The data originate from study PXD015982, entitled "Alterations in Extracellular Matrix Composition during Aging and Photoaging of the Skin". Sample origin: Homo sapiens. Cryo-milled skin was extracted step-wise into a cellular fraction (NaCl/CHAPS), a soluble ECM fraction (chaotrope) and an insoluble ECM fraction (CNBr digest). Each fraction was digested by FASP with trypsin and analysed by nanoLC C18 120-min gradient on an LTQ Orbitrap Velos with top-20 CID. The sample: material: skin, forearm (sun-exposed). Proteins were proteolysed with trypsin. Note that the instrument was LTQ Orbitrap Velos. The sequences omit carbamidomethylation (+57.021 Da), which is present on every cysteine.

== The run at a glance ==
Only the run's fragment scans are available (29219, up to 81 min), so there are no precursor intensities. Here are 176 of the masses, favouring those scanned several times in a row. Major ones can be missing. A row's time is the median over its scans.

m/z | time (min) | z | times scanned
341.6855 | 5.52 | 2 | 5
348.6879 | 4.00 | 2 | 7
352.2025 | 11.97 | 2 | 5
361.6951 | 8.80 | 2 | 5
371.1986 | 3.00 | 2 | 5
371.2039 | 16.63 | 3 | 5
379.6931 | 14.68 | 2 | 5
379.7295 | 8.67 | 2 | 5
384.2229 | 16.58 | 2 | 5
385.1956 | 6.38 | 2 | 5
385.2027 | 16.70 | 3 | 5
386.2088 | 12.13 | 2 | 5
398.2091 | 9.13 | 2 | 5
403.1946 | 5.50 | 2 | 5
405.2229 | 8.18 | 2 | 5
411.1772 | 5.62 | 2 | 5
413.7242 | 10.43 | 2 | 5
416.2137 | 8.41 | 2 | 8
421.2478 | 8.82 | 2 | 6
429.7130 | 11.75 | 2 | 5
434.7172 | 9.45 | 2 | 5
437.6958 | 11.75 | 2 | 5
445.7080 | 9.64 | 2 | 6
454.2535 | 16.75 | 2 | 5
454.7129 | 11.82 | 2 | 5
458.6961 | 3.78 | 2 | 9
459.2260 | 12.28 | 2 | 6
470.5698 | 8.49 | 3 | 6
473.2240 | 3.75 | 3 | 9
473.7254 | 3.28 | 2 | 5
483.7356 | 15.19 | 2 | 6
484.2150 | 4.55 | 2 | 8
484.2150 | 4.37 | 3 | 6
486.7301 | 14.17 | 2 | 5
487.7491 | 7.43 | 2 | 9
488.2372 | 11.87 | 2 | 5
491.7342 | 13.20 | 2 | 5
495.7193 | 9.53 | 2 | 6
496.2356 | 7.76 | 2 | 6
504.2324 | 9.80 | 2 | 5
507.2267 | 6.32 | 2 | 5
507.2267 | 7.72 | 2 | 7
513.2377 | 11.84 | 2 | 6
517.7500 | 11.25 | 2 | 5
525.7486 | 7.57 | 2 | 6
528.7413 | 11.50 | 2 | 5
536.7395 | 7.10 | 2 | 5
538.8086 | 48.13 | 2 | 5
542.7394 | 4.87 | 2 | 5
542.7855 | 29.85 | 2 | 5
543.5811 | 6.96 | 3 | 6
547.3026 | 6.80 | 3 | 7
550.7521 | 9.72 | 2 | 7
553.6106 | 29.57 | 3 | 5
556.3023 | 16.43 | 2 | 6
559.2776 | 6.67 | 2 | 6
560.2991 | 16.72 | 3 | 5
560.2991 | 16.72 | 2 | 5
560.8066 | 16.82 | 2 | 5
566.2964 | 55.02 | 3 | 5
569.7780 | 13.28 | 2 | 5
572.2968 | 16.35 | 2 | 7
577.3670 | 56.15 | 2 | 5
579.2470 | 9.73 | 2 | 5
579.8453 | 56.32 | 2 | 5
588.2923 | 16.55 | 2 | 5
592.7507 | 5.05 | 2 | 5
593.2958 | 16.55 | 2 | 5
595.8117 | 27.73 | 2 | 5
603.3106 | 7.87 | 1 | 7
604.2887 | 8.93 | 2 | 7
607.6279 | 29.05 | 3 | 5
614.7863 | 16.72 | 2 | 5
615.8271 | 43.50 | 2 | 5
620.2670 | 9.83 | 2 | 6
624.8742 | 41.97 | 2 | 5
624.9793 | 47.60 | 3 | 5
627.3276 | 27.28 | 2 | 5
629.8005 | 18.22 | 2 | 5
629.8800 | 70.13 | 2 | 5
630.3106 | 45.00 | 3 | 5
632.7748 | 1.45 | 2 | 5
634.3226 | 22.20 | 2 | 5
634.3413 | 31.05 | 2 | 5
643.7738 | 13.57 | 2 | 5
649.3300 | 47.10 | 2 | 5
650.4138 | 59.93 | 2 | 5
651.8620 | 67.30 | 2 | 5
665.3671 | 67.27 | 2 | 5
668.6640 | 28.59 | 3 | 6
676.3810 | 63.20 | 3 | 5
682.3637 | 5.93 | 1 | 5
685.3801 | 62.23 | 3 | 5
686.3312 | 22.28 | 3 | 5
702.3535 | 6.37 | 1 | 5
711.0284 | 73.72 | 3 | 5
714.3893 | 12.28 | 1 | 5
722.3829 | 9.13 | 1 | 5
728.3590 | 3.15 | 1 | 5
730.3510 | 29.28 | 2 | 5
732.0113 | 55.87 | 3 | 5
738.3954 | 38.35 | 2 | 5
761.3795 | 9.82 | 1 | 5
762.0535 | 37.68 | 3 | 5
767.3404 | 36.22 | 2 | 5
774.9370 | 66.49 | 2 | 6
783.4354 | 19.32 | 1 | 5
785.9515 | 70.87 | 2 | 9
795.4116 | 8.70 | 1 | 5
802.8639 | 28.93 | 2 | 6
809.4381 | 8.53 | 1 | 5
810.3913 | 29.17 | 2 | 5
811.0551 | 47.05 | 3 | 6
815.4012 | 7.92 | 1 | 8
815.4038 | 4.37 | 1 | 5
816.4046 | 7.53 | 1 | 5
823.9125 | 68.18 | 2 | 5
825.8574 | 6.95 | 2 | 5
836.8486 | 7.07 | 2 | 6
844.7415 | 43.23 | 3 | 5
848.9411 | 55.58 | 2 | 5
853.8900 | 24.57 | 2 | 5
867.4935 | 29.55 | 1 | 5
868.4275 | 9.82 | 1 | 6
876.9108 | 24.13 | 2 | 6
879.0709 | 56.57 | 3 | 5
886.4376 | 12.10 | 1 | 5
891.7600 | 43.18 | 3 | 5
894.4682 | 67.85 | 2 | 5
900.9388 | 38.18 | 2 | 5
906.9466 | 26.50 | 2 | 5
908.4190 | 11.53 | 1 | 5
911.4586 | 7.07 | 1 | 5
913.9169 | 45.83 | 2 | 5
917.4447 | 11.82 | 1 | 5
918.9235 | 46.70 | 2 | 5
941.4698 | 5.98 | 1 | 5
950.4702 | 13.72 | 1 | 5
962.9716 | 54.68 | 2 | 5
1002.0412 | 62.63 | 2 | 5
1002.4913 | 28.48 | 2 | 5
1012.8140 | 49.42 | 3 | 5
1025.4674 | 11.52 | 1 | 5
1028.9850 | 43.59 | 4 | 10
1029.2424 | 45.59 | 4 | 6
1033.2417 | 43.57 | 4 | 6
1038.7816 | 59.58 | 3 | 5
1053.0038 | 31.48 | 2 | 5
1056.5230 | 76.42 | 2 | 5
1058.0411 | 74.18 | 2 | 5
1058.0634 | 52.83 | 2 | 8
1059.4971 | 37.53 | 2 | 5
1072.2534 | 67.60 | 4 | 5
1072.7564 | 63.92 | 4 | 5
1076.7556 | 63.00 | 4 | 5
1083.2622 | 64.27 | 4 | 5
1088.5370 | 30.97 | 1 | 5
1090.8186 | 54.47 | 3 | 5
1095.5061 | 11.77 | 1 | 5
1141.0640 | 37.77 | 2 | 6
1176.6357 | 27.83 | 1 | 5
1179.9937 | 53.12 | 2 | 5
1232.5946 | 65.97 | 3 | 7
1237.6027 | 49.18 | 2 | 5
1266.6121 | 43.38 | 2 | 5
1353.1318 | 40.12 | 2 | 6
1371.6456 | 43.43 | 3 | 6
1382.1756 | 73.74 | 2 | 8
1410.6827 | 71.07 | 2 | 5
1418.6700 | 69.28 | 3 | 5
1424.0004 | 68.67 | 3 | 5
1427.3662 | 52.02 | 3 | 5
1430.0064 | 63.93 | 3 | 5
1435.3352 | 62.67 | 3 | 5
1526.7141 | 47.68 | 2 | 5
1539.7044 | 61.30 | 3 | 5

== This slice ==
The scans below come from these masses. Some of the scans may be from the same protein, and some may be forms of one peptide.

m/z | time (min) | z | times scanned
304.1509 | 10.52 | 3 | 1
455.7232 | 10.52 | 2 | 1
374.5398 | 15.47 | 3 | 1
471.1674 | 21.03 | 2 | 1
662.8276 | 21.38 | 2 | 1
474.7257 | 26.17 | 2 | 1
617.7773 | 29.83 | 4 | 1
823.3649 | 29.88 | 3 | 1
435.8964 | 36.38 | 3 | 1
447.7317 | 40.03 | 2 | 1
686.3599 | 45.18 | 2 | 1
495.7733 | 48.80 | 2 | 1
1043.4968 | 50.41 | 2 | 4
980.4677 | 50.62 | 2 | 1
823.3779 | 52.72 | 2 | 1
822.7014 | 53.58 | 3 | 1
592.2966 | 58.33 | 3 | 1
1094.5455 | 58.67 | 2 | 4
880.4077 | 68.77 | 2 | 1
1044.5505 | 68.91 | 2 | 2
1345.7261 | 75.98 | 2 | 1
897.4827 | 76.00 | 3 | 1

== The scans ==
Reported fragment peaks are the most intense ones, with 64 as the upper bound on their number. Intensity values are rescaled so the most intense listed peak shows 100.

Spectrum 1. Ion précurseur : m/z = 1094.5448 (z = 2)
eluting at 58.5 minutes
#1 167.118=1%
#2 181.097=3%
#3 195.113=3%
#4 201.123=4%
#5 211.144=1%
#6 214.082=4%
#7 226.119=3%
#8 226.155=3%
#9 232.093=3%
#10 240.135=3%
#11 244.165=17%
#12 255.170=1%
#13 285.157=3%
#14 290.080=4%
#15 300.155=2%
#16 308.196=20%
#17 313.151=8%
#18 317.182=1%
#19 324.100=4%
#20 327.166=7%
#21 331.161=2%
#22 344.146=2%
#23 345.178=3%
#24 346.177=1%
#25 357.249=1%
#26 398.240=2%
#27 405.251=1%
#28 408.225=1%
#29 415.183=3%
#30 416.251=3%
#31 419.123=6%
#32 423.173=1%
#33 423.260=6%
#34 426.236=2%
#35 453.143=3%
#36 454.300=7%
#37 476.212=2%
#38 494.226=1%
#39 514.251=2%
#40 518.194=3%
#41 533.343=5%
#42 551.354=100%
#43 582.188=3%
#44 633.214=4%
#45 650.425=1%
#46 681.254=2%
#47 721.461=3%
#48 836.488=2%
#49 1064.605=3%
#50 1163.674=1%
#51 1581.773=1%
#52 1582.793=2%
Identified fragments: 244.17: y2, 357.25: y3, 454.30: y4, 551.35: y5, 650.43: y6, 721.46: y7, 836.49: y8, 1064.61: y10, 1163.67: y11, 1581.77: y14, 201.12: b2, 345.18: b4, 226.16: y2-H2O, 240.14: b3-H2O, 327.17: b4-H2O, 426.24: b5-H2O, 317.18: a4, 167.12: internal-PP-CO, 195.11: internal-PP, 211.14: internal-PL, 214.08: internal-SGS-H2O, 232.09: internal-SGS, 290.08: internal-CE, 300.16: internal-IDA, 308.20: internal-PPL, 324.10: internal-YC, 331.16: internal-SGSV, 344.15: internal-EVD, 405.25: internal-PPLP, 415.18: internal-DIDA, 419.12: internal-CEE, 423.17: internal-VYC, 453.14: internal-YCE, 518.19: internal-CEEV, 582.19: internal-YCEE
Leading candidate: LSGSVYCEEVDIDAVPPLPK
Assignment confidence: 99%
Other contenders: nothing close

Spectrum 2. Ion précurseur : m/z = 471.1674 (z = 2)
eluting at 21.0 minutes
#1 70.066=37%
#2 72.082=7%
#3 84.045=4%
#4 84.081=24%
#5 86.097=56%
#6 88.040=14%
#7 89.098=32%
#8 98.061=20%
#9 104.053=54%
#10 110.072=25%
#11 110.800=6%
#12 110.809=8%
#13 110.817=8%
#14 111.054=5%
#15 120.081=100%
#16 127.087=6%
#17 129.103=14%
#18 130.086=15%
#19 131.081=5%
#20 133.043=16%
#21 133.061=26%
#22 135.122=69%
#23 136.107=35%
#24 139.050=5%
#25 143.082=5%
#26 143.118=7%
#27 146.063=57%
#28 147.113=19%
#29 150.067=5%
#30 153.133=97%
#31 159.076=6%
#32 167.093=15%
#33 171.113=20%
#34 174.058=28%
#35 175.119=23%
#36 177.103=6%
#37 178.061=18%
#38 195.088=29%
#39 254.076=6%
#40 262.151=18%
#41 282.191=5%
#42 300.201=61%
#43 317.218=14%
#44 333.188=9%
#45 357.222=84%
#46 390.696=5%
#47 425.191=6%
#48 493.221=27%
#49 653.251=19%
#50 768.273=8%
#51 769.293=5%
Identified fragments: 175.12: y1, 262.15: y2, 333.19: y3, 493.22: y4, 653.25: y5, 768.27: y6, 174.06: b1, 146.06: a1, 88.04: D immonium, 104.05: M immonium, 133.04: C(cam) immonium
Leading candidate: (+42.01)-MDCCASR
Assignment confidence: 99%
Other contenders: nothing close

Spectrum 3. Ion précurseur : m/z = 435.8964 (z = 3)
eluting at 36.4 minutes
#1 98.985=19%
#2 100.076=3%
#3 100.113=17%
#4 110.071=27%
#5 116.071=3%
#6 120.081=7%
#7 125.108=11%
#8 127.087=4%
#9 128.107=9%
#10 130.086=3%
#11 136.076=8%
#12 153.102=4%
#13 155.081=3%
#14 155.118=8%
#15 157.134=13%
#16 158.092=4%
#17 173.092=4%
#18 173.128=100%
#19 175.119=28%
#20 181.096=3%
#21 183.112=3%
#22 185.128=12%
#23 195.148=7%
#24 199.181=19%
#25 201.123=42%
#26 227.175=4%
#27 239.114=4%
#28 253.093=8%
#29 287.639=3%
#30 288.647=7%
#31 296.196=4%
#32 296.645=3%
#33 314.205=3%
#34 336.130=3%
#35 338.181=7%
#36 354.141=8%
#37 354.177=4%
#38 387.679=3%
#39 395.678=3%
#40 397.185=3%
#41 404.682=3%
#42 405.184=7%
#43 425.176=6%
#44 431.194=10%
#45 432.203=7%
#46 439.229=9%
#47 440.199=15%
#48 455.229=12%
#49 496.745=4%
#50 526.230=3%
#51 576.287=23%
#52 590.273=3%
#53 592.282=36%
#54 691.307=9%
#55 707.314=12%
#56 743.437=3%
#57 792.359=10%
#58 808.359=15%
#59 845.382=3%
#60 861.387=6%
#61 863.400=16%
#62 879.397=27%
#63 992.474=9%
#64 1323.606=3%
Identified fragments: 175.12: y1, 338.18: y2, 439.23: y3, 592.28: y4, 296.65: y4^2, 707.31: y5, 808.36: y6, 404.68: y6^2, 879.40: y7, 440.20: y7^2, 992.47: y8, 496.75: y8^2, 201.12: b2, 314.21: b3, 158.09: y1-NH3, 287.64: y4-H2O^2, 395.68: y6-H2O^2, 861.39: y7-H2O, 431.19: y7-H2O^2, 183.11: b2-H2O, 296.20: b3-H2O, 173.13: a2, 155.08: internal-AT-H2O, 157.13: internal-IA-CO, 173.09: internal-AT, 185.13: internal-IA, 199.18: internal-II-CO, 227.18: internal-II, 110.07: H immonium, 136.08: Y immonium
Leading candidate: LSIIATDH(+15.99)TYR
Assignment confidence: 70%
Other contenders: nothing close

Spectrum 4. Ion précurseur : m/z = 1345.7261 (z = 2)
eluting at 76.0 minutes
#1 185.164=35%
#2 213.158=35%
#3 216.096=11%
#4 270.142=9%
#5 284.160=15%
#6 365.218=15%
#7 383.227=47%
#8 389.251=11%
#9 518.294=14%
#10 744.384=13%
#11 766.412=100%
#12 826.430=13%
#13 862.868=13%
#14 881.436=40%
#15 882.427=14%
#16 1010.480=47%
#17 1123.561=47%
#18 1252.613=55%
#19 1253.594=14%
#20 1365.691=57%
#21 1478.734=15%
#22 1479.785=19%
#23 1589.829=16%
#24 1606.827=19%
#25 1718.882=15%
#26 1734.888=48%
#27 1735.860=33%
Identified fragments: 389.25: y3, 518.29: y4, 766.41: y6, 881.44: y7, 1010.48: y8, 1123.56: y9, 1252.61: y10, 1365.69: y11, 1606.83: y13, 1734.89: y14, 213.16: b2, 1589.83: y13-NH3, 383.23: b4-H2O, 826.43: b8-NH3, 185.16: a2, 216.10: internal-TN
Leading candidate: VISTITNNIQQIIEIEDTFETLR
Assignment confidence: 90%
Other contenders: nothing close

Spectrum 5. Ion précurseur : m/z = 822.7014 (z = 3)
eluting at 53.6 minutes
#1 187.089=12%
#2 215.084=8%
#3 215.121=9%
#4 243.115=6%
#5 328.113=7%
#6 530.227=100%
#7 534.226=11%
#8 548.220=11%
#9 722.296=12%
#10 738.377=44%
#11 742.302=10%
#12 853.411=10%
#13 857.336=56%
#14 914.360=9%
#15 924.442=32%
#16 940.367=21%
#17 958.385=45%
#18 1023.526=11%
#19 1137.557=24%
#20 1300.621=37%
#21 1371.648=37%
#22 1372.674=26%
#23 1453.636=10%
Identified fragments: 738.38: y6, 853.41: y7, 924.44: y8, 1023.53: y9, 1137.56: y10, 1300.62: y11, 1371.65: y12, 530.23: b5, 742.30: b7, 857.34: b8, 958.39: b9, 548.22: b10^2, 722.30: b13^2, 243.12: b2-H2O, 940.37: b9-H2O, 328.11: internal-PDD
Leading candidate: M(+15.99)IATD(-18.01)PDDTHAYNVADFESLSR
Assignment confidence: 35%
Other contenders: M(+15.99)IATDPD(-18.01)DTHAYNVADFESLSR [20%]; M(+15.99)IATDPDD(-18.01)THAYNVADFESLSR [15%]; M(+15.99)IAT(-18.01)DPDDTHAYNVADFESLSR [10%]
The peaks do not settle the modification site.

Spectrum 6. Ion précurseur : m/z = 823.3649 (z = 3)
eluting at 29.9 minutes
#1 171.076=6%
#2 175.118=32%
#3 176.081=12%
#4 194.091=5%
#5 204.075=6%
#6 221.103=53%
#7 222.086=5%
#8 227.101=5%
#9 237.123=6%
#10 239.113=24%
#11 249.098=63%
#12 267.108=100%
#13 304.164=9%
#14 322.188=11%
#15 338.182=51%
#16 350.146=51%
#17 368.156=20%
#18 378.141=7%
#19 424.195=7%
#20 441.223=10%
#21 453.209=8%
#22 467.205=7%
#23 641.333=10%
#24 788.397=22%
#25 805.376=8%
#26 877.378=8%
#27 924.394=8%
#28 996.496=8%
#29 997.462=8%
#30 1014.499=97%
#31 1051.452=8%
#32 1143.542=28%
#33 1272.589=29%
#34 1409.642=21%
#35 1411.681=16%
Identified fragments: 175.12: y1, 304.16: y2, 441.22: y3, 641.33: y5, 788.40: y6, 1014.50: y8, 1143.54: y9, 1272.59: y10, 1409.64: y11, 267.11: b2, 368.16: b3, 424.20: y3-NH3, 996.50: y8-H2O, 997.46: y8-NH3, 249.10: b2-H2O, 350.15: b3-H2O, 239.11: a2, 227.10: internal-EP, 338.18: internal-TVH
Leading candidate: EHTYGQAGSQHEEPEFTVHER
Assignment confidence: 99%
Other contenders: nothing close

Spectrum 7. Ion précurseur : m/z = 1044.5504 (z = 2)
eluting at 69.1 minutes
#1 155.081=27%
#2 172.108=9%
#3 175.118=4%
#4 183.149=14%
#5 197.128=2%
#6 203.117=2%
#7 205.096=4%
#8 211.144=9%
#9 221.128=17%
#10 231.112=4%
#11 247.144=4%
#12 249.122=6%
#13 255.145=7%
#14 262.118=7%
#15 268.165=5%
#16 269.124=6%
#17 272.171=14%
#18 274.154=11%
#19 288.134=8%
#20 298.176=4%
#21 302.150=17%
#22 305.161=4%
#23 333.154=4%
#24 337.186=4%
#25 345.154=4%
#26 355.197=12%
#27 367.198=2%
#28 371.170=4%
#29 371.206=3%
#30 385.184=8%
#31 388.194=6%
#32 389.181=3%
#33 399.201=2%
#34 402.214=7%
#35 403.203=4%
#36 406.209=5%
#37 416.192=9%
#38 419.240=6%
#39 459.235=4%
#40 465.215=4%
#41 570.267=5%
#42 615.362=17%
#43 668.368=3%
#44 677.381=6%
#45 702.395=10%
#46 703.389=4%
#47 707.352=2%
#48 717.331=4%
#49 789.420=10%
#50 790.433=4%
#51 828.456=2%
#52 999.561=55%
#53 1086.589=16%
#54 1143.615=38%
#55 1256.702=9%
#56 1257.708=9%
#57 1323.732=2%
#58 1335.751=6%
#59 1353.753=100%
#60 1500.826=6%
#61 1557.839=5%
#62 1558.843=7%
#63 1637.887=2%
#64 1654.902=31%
Identified fragments: 175.12: y1, 272.17: y2, 419.24: y3, 615.36: y5, 702.40: y6, 789.42: y7, 999.56: y9, 1086.59: y10, 1143.62: y11, 1256.70: y12, 1353.75: y13, 677.38: y13^2, 1500.83: y14, 1557.84: y15, 1654.90: y16, 249.12: b2, 255.15: y2-NH3, 402.21: y3-NH3, 1335.75: y13-H2O, 668.37: y13-H2O^2, 1637.89: y16-NH3, 231.11: b2-H2O, 288.13: b3-H2O, 345.15: b4-H2O, 416.19: b5-H2O, 570.27: b7-H2O, 717.33: b8-H2O, 221.13: a2, 155.08: internal-PG, 183.15: internal-PL-CO, 197.13: internal-PV, 205.10: internal-FG, 211.14: internal-PL, 247.14: internal-VF, 262.12: internal-FGG, 268.17: internal-PLG, 298.18: internal-SPL, 302.15: internal-PGF, 333.15: internal-FGGA, 355.20: internal-PLGS, 399.20: internal-PGFP, 1257.71: y12 isotope, 1558.84: y15 isotope
Leading candidate: TFGGAPGFPLGSPLSSPVFPR
Assignment confidence: 99%
Other contenders: nothing close

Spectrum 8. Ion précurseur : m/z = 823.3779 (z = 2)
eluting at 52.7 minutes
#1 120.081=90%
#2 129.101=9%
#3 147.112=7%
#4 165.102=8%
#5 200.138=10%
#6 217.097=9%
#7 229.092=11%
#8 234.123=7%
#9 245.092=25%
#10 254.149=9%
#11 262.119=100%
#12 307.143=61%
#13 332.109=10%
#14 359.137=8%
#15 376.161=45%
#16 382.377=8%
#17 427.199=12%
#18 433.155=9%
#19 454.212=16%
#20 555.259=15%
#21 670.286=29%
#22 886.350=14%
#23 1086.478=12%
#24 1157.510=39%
Identified fragments: 147.11: y1, 307.14: y2, 454.21: y3, 555.26: y4, 670.29: y5, 1086.48: y9, 1157.51: y10, 262.12: b2, 376.16: b3, 129.10: y1-H2O, 245.09: b2-NH3, 359.14: b3-NH3, 234.12: a2, 229.09: internal-NN, 332.11: internal-TDD, 433.16: internal-TDDT, 120.08: F immonium
Leading candidate: FNNIASITDDTFCK
Assignment confidence: 99%
Other contenders: nothing close

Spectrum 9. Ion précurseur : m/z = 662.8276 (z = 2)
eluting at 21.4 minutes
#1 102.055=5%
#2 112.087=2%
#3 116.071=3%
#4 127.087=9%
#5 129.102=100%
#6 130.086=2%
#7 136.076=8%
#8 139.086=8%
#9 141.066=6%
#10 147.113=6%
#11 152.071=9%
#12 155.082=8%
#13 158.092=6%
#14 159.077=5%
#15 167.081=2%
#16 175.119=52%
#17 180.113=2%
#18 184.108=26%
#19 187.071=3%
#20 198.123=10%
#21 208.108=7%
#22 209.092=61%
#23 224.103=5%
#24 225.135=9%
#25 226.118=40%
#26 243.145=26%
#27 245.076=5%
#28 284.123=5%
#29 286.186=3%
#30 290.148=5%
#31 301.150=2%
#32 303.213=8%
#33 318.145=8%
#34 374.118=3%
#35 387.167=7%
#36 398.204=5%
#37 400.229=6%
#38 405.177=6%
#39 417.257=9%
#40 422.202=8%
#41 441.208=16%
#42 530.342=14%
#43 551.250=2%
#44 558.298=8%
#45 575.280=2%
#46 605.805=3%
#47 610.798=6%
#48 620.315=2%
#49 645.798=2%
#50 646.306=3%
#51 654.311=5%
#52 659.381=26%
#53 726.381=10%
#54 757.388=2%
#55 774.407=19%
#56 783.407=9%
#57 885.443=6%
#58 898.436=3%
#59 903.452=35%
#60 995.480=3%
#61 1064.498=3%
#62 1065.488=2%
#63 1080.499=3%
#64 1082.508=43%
Identified fragments: 175.12: y1, 303.21: y2, 417.26: y3, 530.34: y4, 659.38: y5, 774.41: y6, 903.45: y7, 422.20: b3, 551.25: b4, 158.09: y1-NH3, 286.19: y2-NH3, 400.23: y3-NH3, 757.39: y6-NH3, 885.44: y7-H2O, 405.18: b3-NH3, 654.31: prec-NH3^2, 374.12: internal-EDE, 102.06: E immonium, 112.09: R-NH3 immonium, 136.08: Y immonium
Leading candidate: (+43.01)-SKYEDEINKR
Assignment confidence: 85%
Other contenders: nothing close

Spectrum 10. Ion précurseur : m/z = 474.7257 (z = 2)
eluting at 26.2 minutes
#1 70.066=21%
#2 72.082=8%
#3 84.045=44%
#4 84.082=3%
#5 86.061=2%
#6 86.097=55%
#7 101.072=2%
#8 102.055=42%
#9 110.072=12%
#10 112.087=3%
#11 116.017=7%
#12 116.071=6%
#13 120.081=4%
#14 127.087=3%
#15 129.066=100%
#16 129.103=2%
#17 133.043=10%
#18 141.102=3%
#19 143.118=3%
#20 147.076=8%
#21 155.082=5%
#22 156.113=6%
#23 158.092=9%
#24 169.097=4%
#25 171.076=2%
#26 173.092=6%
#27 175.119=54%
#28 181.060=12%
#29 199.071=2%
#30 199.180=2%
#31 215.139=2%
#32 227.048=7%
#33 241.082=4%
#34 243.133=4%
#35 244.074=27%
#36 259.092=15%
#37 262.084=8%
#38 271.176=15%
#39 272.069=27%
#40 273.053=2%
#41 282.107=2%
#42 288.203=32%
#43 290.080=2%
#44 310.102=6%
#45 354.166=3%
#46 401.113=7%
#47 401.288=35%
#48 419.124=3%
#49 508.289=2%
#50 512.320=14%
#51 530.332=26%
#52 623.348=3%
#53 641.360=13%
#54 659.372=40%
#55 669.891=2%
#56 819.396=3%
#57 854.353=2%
Identified fragments: 175.12: y1, 288.20: y2, 401.29: y3, 530.33: y4, 659.37: y5, 819.40: y6, 290.08: b2, 419.12: b3, 158.09: y1-NH3, 271.18: y2-NH3, 512.32: y4-H2O, 641.36: y5-H2O, 272.07: b2-H2O, 401.11: b3-H2O, 102.06: a1, 262.08: a2, 215.14: internal-EI-CO, 241.08: internal-EE-H2O, 243.13: internal-EI, 259.09: internal-EE, 84.05: E-H2O immonium, 86.10: L/I immonium, 112.09: R-NH3 immonium, 133.04: C(cam) immonium
Leading candidate: ECEEIIR
Assignment confidence: 99%
Other contenders: nothing close

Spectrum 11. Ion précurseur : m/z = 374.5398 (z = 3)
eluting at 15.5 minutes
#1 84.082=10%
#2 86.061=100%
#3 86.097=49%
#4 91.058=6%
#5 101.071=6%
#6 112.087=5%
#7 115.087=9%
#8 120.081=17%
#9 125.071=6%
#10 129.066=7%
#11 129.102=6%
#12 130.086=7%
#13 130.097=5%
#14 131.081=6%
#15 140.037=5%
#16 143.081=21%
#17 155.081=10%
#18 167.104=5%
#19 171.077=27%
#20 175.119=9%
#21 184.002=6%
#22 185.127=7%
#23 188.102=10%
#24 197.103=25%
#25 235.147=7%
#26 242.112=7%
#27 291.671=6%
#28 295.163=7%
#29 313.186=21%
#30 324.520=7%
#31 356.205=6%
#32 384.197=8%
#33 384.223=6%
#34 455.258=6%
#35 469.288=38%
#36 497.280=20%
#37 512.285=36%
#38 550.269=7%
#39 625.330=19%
Identified fragments: 175.12: y1, 188.10: y3^2, 313.19: b3, 469.29: b4, 235.15: b4^2, 101.07: a1, 86.10: L/I immonium, 112.09: R-NH3 immonium, 120.08: F immonium
Leading candidate: QLAREFAER as its M+2 isotope
Assignment confidence: 30%
Other contenders: nothing close

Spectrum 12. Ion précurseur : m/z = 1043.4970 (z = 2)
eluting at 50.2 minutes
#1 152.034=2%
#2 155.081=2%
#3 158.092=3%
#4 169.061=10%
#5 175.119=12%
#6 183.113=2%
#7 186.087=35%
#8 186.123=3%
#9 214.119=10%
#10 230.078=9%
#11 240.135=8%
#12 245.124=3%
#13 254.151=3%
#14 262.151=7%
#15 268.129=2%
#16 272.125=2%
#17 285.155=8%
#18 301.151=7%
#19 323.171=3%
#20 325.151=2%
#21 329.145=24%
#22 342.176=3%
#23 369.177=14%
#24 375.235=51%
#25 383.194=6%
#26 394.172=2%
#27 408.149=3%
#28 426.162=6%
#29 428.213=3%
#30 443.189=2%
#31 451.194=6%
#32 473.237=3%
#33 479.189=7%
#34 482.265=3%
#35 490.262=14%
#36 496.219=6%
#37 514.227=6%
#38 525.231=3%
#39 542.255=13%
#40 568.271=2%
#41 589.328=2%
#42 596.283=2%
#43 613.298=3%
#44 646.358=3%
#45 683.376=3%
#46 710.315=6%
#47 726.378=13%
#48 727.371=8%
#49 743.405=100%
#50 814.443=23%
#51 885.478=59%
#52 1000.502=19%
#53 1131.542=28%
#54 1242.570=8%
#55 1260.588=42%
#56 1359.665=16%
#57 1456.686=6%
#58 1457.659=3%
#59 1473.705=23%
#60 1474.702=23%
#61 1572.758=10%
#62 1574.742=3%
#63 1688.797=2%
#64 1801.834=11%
Identified fragments: 175.12: y1, 262.15: y2, 375.24: y3, 490.26: y4, 589.33: y5, 646.36: y6, 743.41: y7, 814.44: y8, 885.48: y9, 1000.50: y10, 1131.54: y11, 1260.59: y12, 1359.67: y13, 1473.71: y14, 1572.76: y15, 1801.83: y18, 186.09: b2, 285.16: b3, 342.18: b4, 514.23: b6, 613.30: b7, 245.12: y2-NH3, 473.24: y4-NH3, 726.38: y7-NH3, 1242.57: y12-H2O, 1456.69: y14-NH3, 169.06: b2-NH3, 268.13: b3-NH3, 325.15: b4-NH3, 496.22: b6-H2O, 710.32: b8-NH3, 158.09: a2, 155.08: internal-PG, 186.12: internal-VN-CO, 214.12: internal-VN, 230.08: internal-GGD, 240.14: internal-AAP, 254.15: internal-PGV, 272.13: internal-GDV, 329.15: internal-DVN, 369.18: internal-PGVD, 428.21: internal-DVNV, 1474.70: y14 isotope
Leading candidate: GQVGGDVNVEMDAAPGVDLSR
Assignment confidence: 99%
Other contenders: nothing close

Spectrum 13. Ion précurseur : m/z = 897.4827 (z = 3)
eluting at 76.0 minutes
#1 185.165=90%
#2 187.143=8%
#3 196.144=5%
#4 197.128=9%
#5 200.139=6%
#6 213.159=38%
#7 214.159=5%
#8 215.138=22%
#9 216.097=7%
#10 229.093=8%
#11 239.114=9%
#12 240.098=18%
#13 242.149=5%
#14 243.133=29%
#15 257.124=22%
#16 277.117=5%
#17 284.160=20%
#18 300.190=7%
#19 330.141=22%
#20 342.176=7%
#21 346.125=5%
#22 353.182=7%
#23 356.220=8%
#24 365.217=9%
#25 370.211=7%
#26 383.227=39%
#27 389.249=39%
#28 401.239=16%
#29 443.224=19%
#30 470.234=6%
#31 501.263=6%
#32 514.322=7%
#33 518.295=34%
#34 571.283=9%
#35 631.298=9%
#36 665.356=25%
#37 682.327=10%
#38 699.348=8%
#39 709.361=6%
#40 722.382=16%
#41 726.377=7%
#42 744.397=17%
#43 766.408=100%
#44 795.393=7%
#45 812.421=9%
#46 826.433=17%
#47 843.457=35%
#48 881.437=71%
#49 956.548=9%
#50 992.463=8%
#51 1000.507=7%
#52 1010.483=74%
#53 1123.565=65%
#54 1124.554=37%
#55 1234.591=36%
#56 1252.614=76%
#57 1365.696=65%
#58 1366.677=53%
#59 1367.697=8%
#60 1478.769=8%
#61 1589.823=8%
The same neutral mass as scan 4, in a different charge state and at about the same time. The peaks in common include scan 4's y3, y4, y6, y7, y8, y9, y10 and y11.
Identified fragments: 389.25: y3, 518.30: y4, 665.36: y5, 766.41: y6, 881.44: y7, 1010.48: y8, 1123.57: y9, 1252.61: y10, 1365.70: y11, 1478.77: y12, 213.16: b2, 300.19: b3, 401.24: b4, 514.32: b5, 843.46: b8, 956.55: b9, 501.26: y4-NH3, 992.46: y8-H2O, 1234.59: y10-H2O, 1589.82: y13-NH3, 795.39: y13-NH3^2, 383.23: b4-H2O, 826.43: b8-NH3, 185.17: a2, 187.14: internal-TI-CO, 197.13: internal-TI-H2O, 215.14: internal-TI, 216.10: internal-TN, 229.09: internal-NN, 242.15: internal-IQ, 243.13: internal-IE, 257.12: internal-QQ, 277.12: internal-FE, 330.14: internal-TNN, 342.18: internal-NNI, 346.13: internal-EDT, 356.22: internal-IIE, 370.21: internal-IQQ, 443.22: internal-ITNN, 470.23: internal-NNIQ
Leading candidate: VISTITNNIQQIIEIEDTFETLR
Assignment confidence: 99%
Other contenders: nothing close

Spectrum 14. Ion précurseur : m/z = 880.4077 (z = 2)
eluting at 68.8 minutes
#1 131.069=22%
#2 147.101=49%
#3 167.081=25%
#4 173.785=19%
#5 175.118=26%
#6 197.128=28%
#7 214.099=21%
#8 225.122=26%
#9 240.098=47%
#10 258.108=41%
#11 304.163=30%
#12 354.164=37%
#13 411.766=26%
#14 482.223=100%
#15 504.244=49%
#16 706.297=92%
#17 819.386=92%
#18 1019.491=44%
Identified fragments: 175.12: y1, 304.16: y2, 504.24: y4, 706.30: y6, 819.39: y7, 1019.49: y9, 225.12: b2, 354.16: b3, 482.22: b4, 197.13: a2, 240.10: internal-EQ-H2O, 258.11: internal-EQ
Leading candidate: (-17.03)-QIEQMQSLISDAEER
Assignment confidence: 99%
Other contenders: nothing close

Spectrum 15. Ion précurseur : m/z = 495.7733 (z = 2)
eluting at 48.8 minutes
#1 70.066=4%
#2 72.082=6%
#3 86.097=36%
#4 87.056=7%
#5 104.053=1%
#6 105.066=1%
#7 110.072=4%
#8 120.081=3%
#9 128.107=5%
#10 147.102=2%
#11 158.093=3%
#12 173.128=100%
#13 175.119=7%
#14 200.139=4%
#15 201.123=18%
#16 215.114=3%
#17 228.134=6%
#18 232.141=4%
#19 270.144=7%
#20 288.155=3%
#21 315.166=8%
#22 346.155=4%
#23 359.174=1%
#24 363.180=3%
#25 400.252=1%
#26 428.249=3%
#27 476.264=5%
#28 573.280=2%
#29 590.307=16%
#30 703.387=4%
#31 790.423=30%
Identified fragments: 175.12: y1, 232.14: y2, 363.18: y3, 476.26: y4, 590.31: y5, 703.39: y6, 790.42: y7, 201.12: b2, 288.16: b3, 158.09: y1-NH3, 215.11: y2-NH3, 346.16: y3-NH3, 573.28: y5-NH3, 270.14: b3-H2O, 173.13: a2, 200.14: internal-IN-CO, 228.13: internal-IN, 315.17: internal-SIN, 359.17: internal-NLM, 428.25: internal-ISIN, 86.10: L/I immonium, 87.06: N immonium, 104.05: M immonium
Leading candidate: SISINLMGR
Assignment confidence: 99%
Other contenders: nothing close

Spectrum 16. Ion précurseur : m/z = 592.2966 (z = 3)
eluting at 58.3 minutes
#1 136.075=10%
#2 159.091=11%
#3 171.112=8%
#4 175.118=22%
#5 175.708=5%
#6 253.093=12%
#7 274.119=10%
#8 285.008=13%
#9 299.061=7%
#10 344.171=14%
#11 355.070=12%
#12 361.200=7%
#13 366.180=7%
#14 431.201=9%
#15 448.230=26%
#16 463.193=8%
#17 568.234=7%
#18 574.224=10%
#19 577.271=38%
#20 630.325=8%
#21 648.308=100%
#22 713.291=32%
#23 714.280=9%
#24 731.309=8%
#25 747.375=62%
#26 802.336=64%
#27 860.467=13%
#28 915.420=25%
Identified fragments: 175.12: y1, 361.20: y2, 448.23: y3, 577.27: y4, 648.31: y5, 747.38: y6, 860.47: y7, 366.18: b3, 568.23: b5, 731.31: b6, 802.34: b7, 915.42: b8, 344.17: y2-NH3, 431.20: y3-NH3, 463.19: b4-H2O, 713.29: b6-H2O, 171.11: internal-VA, 253.09: internal-HD, 274.12: internal-SW, 136.08: Y immonium, 159.09: W immonium
Leading candidate: EVHDSYALLVAESWR
Assignment confidence: 99%
Other contenders: nothing close

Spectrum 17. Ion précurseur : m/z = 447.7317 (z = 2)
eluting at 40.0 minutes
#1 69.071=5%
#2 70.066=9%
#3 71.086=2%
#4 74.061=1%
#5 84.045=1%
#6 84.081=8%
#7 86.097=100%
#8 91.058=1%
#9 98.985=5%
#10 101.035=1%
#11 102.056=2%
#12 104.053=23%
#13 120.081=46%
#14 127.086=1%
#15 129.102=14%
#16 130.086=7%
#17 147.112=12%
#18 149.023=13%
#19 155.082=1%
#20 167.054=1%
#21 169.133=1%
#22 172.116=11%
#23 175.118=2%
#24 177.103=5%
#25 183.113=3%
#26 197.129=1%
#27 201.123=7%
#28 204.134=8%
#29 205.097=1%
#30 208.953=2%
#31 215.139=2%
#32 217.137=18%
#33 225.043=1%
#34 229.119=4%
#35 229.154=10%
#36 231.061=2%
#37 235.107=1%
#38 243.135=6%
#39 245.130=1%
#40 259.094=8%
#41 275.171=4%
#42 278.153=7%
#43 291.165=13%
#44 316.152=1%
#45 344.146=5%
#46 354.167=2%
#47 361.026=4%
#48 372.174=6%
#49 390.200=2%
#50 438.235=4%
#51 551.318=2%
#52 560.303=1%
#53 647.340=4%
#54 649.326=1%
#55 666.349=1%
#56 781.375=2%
Identified fragments: 147.11: y1, 204.13: y2, 291.17: y3, 438.24: y4, 551.32: y5, 666.35: y6, 781.38: y7, 229.12: b2, 344.15: b3, 129.10: y1-H2O, 130.09: y1-NH3, 649.33: y6-NH3, 201.12: a2, 316.15: a3, 231.06: internal-DD, 235.11: internal-FS, 84.08: K-NH3 immonium, 86.10: L/I immonium, 120.08: F immonium
Leading candidate: IDDLFSGK
Assignment confidence: 99%
Other contenders: nothing close

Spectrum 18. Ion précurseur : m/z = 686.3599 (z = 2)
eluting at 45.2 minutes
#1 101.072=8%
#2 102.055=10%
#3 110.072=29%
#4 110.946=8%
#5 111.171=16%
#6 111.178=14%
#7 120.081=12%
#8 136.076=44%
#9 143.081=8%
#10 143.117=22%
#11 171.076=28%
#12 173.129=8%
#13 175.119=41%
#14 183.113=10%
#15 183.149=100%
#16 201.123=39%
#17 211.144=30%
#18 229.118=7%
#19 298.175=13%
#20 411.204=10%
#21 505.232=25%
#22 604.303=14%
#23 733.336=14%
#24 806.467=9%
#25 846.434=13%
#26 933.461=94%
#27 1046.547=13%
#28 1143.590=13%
Identified fragments: 175.12: y1, 505.23: y4, 604.30: y5, 733.34: y6, 846.43: y7, 933.46: y8, 1046.55: y9, 1143.59: y10, 229.12: b2, 102.06: a1, 201.12: a2, 298.18: a3, 183.15: internal-PI-CO, 211.14: internal-PI, 101.07: Q immonium
Leading candidate: EVPISLEVSQDR
Assignment confidence: 99%
Other contenders: nothing close

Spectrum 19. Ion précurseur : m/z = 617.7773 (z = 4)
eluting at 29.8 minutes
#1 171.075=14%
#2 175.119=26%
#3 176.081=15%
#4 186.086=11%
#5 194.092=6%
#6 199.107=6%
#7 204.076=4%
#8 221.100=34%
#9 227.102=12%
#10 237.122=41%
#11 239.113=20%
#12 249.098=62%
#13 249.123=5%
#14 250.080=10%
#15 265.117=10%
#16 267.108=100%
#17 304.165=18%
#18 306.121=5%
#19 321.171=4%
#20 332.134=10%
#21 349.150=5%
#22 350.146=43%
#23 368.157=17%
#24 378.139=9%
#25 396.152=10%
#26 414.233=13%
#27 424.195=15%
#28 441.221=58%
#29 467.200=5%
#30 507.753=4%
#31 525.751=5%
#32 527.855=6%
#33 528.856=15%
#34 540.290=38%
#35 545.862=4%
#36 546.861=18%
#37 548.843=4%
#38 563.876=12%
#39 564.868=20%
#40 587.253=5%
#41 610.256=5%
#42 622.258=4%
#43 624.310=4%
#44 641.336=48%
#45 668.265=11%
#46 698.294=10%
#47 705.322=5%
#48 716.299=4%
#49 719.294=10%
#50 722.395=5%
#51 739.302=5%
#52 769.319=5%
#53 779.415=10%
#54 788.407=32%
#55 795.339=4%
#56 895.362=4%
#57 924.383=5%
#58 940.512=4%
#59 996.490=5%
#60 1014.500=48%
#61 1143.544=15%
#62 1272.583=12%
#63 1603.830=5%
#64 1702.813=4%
The same neutral mass as scan 6, at another charge and at about the same time. Recurring here: scan 6's y1, y2, y3, y5, y6, y8, y9 and y10.
Identified fragments: 175.12: y1, 304.17: y2, 441.22: y3, 540.29: y4, 641.34: y5, 321.17: y5^2, 788.41: y6, 1014.50: y8, 507.75: y8^2, 1143.54: y9, 1272.58: y10, 705.32: y11^2, 267.11: b2, 368.16: b3, 716.30: b6, 424.20: y3-NH3, 624.31: y5-NH3, 996.49: y8-H2O, 249.10: b2-H2O, 350.15: b3-H2O, 698.29: b6-H2O, 769.32: b7-H2O, 719.29: b13-NH3^2, 239.11: a2, 186.09: internal-GQ, 199.11: internal-EP-CO, 227.10: internal-EP, 237.12: internal-TY-CO, 249.12: internal-FT, 265.12: internal-TY, 349.15: internal-YGQ, 378.14: internal-HEE-H2O, 396.15: internal-HEE
Leading candidate: EHTYGQAGSQHEEPEFTVHER
Assignment confidence: 99%
Other contenders: nothing close

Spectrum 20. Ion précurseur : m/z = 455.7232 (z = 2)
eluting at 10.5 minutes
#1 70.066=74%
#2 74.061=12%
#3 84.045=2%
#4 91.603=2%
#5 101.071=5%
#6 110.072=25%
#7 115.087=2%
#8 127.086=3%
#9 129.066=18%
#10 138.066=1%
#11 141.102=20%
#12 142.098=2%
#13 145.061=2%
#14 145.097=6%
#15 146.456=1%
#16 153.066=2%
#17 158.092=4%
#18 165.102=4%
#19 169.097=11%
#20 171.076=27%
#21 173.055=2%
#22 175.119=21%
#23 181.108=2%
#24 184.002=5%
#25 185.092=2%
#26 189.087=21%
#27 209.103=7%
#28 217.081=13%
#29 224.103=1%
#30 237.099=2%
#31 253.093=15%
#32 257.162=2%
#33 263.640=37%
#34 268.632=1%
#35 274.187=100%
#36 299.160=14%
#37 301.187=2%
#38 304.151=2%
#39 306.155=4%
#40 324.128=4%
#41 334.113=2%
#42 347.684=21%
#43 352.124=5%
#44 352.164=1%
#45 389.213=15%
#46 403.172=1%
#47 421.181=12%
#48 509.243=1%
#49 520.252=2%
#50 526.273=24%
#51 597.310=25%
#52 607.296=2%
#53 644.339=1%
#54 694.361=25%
Identified fragments: 175.12: y1, 274.19: y2, 389.21: y3, 526.27: y4, 263.64: y4^2, 597.31: y5, 299.16: y5^2, 694.36: y6, 347.68: y6^2, 217.08: b2, 158.09: y1-NH3, 257.16: y2-NH3, 509.24: y4-NH3, 74.06: a1, 189.09: a2, 141.10: internal-PA-CO, 169.10: internal-PA, 181.11: internal-AH-CO, 209.10: internal-AH, 253.09: internal-HD, 306.16: internal-PAH, 324.13: internal-AHD, 421.18: internal-DPAH, 520.25: internal-PAHDV, 70.07: P immonium, 110.07: H immonium
Leading candidate: TDPAHDVR
Assignment confidence: 99%
Other contenders: nothing close

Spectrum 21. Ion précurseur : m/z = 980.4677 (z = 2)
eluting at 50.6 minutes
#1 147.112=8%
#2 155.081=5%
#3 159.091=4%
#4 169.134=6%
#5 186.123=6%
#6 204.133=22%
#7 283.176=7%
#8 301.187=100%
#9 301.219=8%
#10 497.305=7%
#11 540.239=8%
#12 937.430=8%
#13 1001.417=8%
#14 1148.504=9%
Identified fragments: 147.11: y1, 204.13: y2, 301.19: y3, 497.31: y5, 540.24: b5, 1148.50: b10, 186.12: y2-H2O, 283.18: y3-H2O, 937.43: b9-CH4SO, 155.08: internal-PG, 159.09: W immonium
Leading candidate: DVTHSTM(+15.99)NVFWEPVPGK
Assignment confidence: 90%
Other contenders: nothing close

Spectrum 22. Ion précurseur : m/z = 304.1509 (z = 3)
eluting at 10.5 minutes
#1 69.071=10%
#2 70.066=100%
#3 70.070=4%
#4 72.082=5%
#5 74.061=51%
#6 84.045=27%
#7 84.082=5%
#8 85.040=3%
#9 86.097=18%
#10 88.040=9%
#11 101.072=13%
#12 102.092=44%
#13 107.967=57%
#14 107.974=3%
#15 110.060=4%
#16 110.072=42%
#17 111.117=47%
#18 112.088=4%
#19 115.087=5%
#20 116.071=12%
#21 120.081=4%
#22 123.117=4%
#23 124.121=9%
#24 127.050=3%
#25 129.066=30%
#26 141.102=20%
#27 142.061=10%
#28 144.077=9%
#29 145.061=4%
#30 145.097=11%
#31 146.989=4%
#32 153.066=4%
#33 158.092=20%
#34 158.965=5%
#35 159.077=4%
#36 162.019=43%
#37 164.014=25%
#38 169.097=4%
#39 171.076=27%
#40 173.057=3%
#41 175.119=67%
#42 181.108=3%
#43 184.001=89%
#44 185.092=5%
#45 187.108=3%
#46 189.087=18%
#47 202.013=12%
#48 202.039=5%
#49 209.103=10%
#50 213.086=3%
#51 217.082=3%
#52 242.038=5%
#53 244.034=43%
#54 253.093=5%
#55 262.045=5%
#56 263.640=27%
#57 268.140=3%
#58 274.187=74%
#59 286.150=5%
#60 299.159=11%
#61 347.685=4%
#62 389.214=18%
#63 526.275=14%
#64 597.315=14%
The same neutral mass as scan 20, at another charge and at about the same time. Recurring here: that scan's y1, y2, y3, y4, y4^2, y5, y5^2 and y6^2.
Identified fragments: 175.12: y1, 274.19: y2, 389.21: y3, 526.28: y4, 263.64: y4^2, 597.32: y5, 299.16: y5^2, 347.69: y6^2, 217.08: b2, 158.09: y1-NH3, 74.06: a1, 189.09: a2, 141.10: internal-PA-CO, 169.10: internal-PA, 181.11: internal-AH-CO, 185.09: internal-DP-CO, 209.10: internal-AH, 213.09: internal-DP, 253.09: internal-HD, 70.07: P immonium, 72.08: V immonium, 88.04: D immonium, 110.07: H immonium, 112.09: R-NH3 immonium
Leading candidate: TDPAHDVR
Assignment confidence: 99%
Other contenders: nothing close

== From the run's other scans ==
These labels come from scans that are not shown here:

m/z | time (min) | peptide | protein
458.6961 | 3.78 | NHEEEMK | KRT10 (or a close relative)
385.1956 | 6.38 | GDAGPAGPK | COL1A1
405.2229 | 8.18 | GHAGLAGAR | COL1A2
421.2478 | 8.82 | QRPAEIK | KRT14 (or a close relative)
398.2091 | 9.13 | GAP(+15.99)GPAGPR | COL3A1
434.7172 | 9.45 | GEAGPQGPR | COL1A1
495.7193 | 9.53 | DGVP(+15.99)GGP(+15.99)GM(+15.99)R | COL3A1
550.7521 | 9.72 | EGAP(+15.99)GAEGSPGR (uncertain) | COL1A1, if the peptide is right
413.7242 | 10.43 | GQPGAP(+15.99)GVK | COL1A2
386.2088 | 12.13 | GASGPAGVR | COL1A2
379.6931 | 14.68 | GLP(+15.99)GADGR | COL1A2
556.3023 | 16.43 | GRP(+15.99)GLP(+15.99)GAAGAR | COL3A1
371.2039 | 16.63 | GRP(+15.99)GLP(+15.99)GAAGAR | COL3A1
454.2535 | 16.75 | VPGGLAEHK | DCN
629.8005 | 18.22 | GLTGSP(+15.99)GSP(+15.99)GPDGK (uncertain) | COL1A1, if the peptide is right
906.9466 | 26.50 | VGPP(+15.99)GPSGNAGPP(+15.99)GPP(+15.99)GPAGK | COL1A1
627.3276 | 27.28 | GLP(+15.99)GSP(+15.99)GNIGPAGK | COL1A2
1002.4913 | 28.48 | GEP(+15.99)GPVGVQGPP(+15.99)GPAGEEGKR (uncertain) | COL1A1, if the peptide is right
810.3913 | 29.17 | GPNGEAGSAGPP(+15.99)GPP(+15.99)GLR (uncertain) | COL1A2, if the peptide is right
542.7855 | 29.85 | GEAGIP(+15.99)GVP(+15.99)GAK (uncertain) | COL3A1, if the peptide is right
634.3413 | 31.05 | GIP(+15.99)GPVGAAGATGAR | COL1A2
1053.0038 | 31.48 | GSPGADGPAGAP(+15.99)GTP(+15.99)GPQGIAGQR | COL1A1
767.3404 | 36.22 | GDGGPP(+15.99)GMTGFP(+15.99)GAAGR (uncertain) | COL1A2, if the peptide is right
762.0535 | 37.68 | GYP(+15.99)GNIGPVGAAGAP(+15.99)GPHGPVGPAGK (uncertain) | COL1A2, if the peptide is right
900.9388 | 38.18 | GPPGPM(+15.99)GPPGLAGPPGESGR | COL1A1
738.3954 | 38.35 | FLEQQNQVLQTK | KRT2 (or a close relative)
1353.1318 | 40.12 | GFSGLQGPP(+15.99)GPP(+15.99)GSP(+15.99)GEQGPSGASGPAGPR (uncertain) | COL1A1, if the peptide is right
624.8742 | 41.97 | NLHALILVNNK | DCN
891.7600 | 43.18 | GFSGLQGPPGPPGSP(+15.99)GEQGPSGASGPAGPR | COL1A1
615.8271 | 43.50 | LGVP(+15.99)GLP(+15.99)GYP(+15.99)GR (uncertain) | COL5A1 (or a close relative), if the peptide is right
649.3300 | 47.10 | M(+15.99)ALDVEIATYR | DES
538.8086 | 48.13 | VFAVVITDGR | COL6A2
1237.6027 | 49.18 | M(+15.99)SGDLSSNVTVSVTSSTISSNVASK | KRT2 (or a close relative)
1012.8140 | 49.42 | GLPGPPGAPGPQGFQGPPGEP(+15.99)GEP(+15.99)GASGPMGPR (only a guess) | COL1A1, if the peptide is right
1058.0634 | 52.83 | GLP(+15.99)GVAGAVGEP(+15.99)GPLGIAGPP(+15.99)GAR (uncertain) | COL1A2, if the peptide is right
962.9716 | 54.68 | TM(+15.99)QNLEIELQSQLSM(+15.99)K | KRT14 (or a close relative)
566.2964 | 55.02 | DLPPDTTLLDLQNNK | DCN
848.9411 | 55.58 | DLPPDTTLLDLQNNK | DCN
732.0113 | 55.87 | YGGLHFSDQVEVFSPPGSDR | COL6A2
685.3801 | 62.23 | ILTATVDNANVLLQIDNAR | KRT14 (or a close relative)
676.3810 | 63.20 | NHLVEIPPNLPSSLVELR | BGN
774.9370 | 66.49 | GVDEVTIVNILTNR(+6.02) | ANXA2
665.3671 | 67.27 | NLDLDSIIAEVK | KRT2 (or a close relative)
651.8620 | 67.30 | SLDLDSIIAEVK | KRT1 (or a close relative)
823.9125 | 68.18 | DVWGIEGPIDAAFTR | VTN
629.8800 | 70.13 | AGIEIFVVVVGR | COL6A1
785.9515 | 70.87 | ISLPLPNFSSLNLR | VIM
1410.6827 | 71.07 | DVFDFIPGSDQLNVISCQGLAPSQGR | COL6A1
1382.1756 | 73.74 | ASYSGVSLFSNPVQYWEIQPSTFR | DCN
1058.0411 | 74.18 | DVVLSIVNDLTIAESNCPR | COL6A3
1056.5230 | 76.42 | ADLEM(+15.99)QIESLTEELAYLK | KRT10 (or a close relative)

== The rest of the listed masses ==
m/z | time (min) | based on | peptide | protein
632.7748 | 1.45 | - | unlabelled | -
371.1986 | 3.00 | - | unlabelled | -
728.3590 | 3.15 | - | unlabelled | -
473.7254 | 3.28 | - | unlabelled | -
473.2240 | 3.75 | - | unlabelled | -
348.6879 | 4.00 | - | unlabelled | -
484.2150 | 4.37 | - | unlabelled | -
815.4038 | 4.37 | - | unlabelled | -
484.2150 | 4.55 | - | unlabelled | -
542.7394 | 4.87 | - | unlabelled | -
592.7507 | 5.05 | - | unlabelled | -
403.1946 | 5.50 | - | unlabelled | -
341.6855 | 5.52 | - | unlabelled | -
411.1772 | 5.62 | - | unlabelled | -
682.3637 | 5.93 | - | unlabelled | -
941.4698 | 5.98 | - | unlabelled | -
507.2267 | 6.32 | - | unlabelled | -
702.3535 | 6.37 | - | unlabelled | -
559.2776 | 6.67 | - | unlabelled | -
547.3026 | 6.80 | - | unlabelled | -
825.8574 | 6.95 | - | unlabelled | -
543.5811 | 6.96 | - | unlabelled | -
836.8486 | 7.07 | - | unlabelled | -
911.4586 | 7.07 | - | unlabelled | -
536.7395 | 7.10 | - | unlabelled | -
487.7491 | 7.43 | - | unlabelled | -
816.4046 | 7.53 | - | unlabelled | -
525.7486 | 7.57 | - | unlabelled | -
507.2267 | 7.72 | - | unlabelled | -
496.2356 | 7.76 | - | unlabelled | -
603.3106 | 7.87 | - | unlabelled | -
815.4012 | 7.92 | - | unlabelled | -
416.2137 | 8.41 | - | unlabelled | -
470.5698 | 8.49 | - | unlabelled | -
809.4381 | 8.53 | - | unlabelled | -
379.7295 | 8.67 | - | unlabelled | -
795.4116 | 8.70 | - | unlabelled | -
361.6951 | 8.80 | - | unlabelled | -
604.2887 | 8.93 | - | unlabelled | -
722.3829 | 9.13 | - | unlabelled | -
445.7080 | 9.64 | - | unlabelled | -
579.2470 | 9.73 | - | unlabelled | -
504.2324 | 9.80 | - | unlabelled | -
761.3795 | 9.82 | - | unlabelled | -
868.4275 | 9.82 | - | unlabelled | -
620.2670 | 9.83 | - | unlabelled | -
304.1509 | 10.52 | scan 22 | TDPAHDVR | COL6A1
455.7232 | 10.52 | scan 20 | TDPAHDVR | COL6A1
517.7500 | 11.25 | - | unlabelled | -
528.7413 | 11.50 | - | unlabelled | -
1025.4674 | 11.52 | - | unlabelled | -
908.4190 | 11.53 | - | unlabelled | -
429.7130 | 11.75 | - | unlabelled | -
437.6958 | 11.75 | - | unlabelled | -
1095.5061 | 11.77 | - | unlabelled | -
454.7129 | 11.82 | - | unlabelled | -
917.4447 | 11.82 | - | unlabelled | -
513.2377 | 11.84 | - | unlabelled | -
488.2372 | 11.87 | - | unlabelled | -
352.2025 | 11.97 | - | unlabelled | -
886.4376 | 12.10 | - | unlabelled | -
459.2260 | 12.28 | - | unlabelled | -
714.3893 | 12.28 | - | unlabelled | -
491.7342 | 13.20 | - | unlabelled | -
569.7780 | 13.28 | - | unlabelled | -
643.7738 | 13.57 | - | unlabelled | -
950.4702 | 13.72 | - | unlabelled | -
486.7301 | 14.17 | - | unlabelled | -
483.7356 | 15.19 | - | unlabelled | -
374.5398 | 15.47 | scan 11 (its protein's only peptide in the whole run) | QLAREFAER as its M+2 isotope (only a guess) | DHRS3, if the peptide is right (rests on one peptide)
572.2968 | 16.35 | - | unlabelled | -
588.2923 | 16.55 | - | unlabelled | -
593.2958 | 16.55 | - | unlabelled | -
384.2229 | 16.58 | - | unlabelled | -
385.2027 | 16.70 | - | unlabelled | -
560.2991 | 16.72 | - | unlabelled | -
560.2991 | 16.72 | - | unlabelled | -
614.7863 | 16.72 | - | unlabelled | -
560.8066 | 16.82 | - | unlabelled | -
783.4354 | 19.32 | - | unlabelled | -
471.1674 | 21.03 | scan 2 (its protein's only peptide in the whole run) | (+42.01)-MDCCASR | KRTAP3-2 (or a close relative) (rests on one peptide)
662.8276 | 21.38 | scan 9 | (+43.01)-SKYEDEINKR | KRT77 (or a close relative)
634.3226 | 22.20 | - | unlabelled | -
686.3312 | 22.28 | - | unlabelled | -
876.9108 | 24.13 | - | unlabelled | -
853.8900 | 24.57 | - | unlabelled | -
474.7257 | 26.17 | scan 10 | ECEEIIR | FGB
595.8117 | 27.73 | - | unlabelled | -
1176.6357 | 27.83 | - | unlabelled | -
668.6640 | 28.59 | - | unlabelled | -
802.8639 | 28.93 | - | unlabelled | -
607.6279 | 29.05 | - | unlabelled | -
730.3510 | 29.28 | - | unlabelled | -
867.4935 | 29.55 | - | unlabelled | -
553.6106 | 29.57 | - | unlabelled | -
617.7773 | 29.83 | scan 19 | EHTYGQAGSQHEEPEFTVHER | FLG2
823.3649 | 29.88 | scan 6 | EHTYGQAGSQHEEPEFTVHER | FLG2
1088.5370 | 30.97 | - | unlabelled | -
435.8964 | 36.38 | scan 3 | LSIIATDH(+15.99)TYR (uncertain) | COL6A1, if the peptide is right
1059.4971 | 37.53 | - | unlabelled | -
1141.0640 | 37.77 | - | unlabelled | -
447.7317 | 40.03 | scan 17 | IDDLFSGK | CD81
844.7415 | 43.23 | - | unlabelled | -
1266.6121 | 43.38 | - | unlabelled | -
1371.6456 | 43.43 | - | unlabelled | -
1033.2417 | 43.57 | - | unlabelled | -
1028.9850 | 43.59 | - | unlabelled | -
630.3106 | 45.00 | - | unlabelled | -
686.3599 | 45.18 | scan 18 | EVPISLEVSQDR | SYNM
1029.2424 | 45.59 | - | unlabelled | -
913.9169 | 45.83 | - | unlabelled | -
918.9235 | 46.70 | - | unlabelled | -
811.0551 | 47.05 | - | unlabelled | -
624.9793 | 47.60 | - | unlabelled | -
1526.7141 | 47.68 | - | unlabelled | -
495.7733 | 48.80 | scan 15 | SISINLMGR | KRT77 (or a close relative)
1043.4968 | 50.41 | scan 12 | GQVGGDVNVEMDAAPGVDLSR | KRT14 (or a close relative)
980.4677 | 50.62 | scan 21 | DVTHSTM(+15.99)NVFWEPVPGK | COL12A1
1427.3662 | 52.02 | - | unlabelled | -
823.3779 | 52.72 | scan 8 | FNNIASITDDTFCK | OGN
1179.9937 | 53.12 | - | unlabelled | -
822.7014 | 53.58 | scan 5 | M(+15.99)IATD(-18.01)PDDTHAYNVADFESLSR (site uncertain) | COL12A1
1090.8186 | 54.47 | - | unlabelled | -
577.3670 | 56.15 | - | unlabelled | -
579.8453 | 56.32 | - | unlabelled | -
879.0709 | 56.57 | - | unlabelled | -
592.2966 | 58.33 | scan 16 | EVHDSYALLVAESWR | SYNM
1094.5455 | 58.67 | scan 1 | LSGSVYCEEVDIDAVPPLPK | OGN
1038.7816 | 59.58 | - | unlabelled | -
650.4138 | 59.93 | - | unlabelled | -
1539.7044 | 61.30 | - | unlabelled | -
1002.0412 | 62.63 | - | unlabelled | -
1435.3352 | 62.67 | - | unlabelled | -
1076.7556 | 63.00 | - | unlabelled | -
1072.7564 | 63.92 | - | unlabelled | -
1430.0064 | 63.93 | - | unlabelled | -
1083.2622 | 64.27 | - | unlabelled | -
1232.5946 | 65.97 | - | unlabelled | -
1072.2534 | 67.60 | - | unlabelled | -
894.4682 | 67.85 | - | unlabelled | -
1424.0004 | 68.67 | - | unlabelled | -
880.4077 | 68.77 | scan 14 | (-17.03)-QIEQMQSLISDAEER | KRT77 (or a close relative)
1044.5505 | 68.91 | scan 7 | TFGGAPGFPLGSPLSSPVFPR | DES
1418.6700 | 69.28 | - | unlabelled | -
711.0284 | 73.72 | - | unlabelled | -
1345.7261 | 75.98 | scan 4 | VISTITNNIQQIIEIEDTFETLR | TGFBI
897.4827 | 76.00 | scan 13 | VISTITNNIQQIIEIEDTFETLR | TGFBI

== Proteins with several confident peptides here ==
- Scans 1 and 8: 2 peptides of Mimecan (OGN, P20774). These scans cover residues 100-119 and 243-256 of its 298 residues.
- Scans 5 and 21: 2 peptides of Collagen alpha-1(XII) chain (COL12A1, Q99715). These scans cover residues 1345-1366 and 1576-1592 of its 3063 residues.
- Scans 9, 14 and 15: 3 peptides of Keratin, type II cytoskeletal 1b (KRT77, Q7Z794). These scans cover residues 69-77, 252-261 and 402-416 of its 578 residues.
- Scans 16 and 18: 2 peptides of Synemin (SYNM, O15061). These scans cover residues 182-196 and 576-587 of its 1565 residues.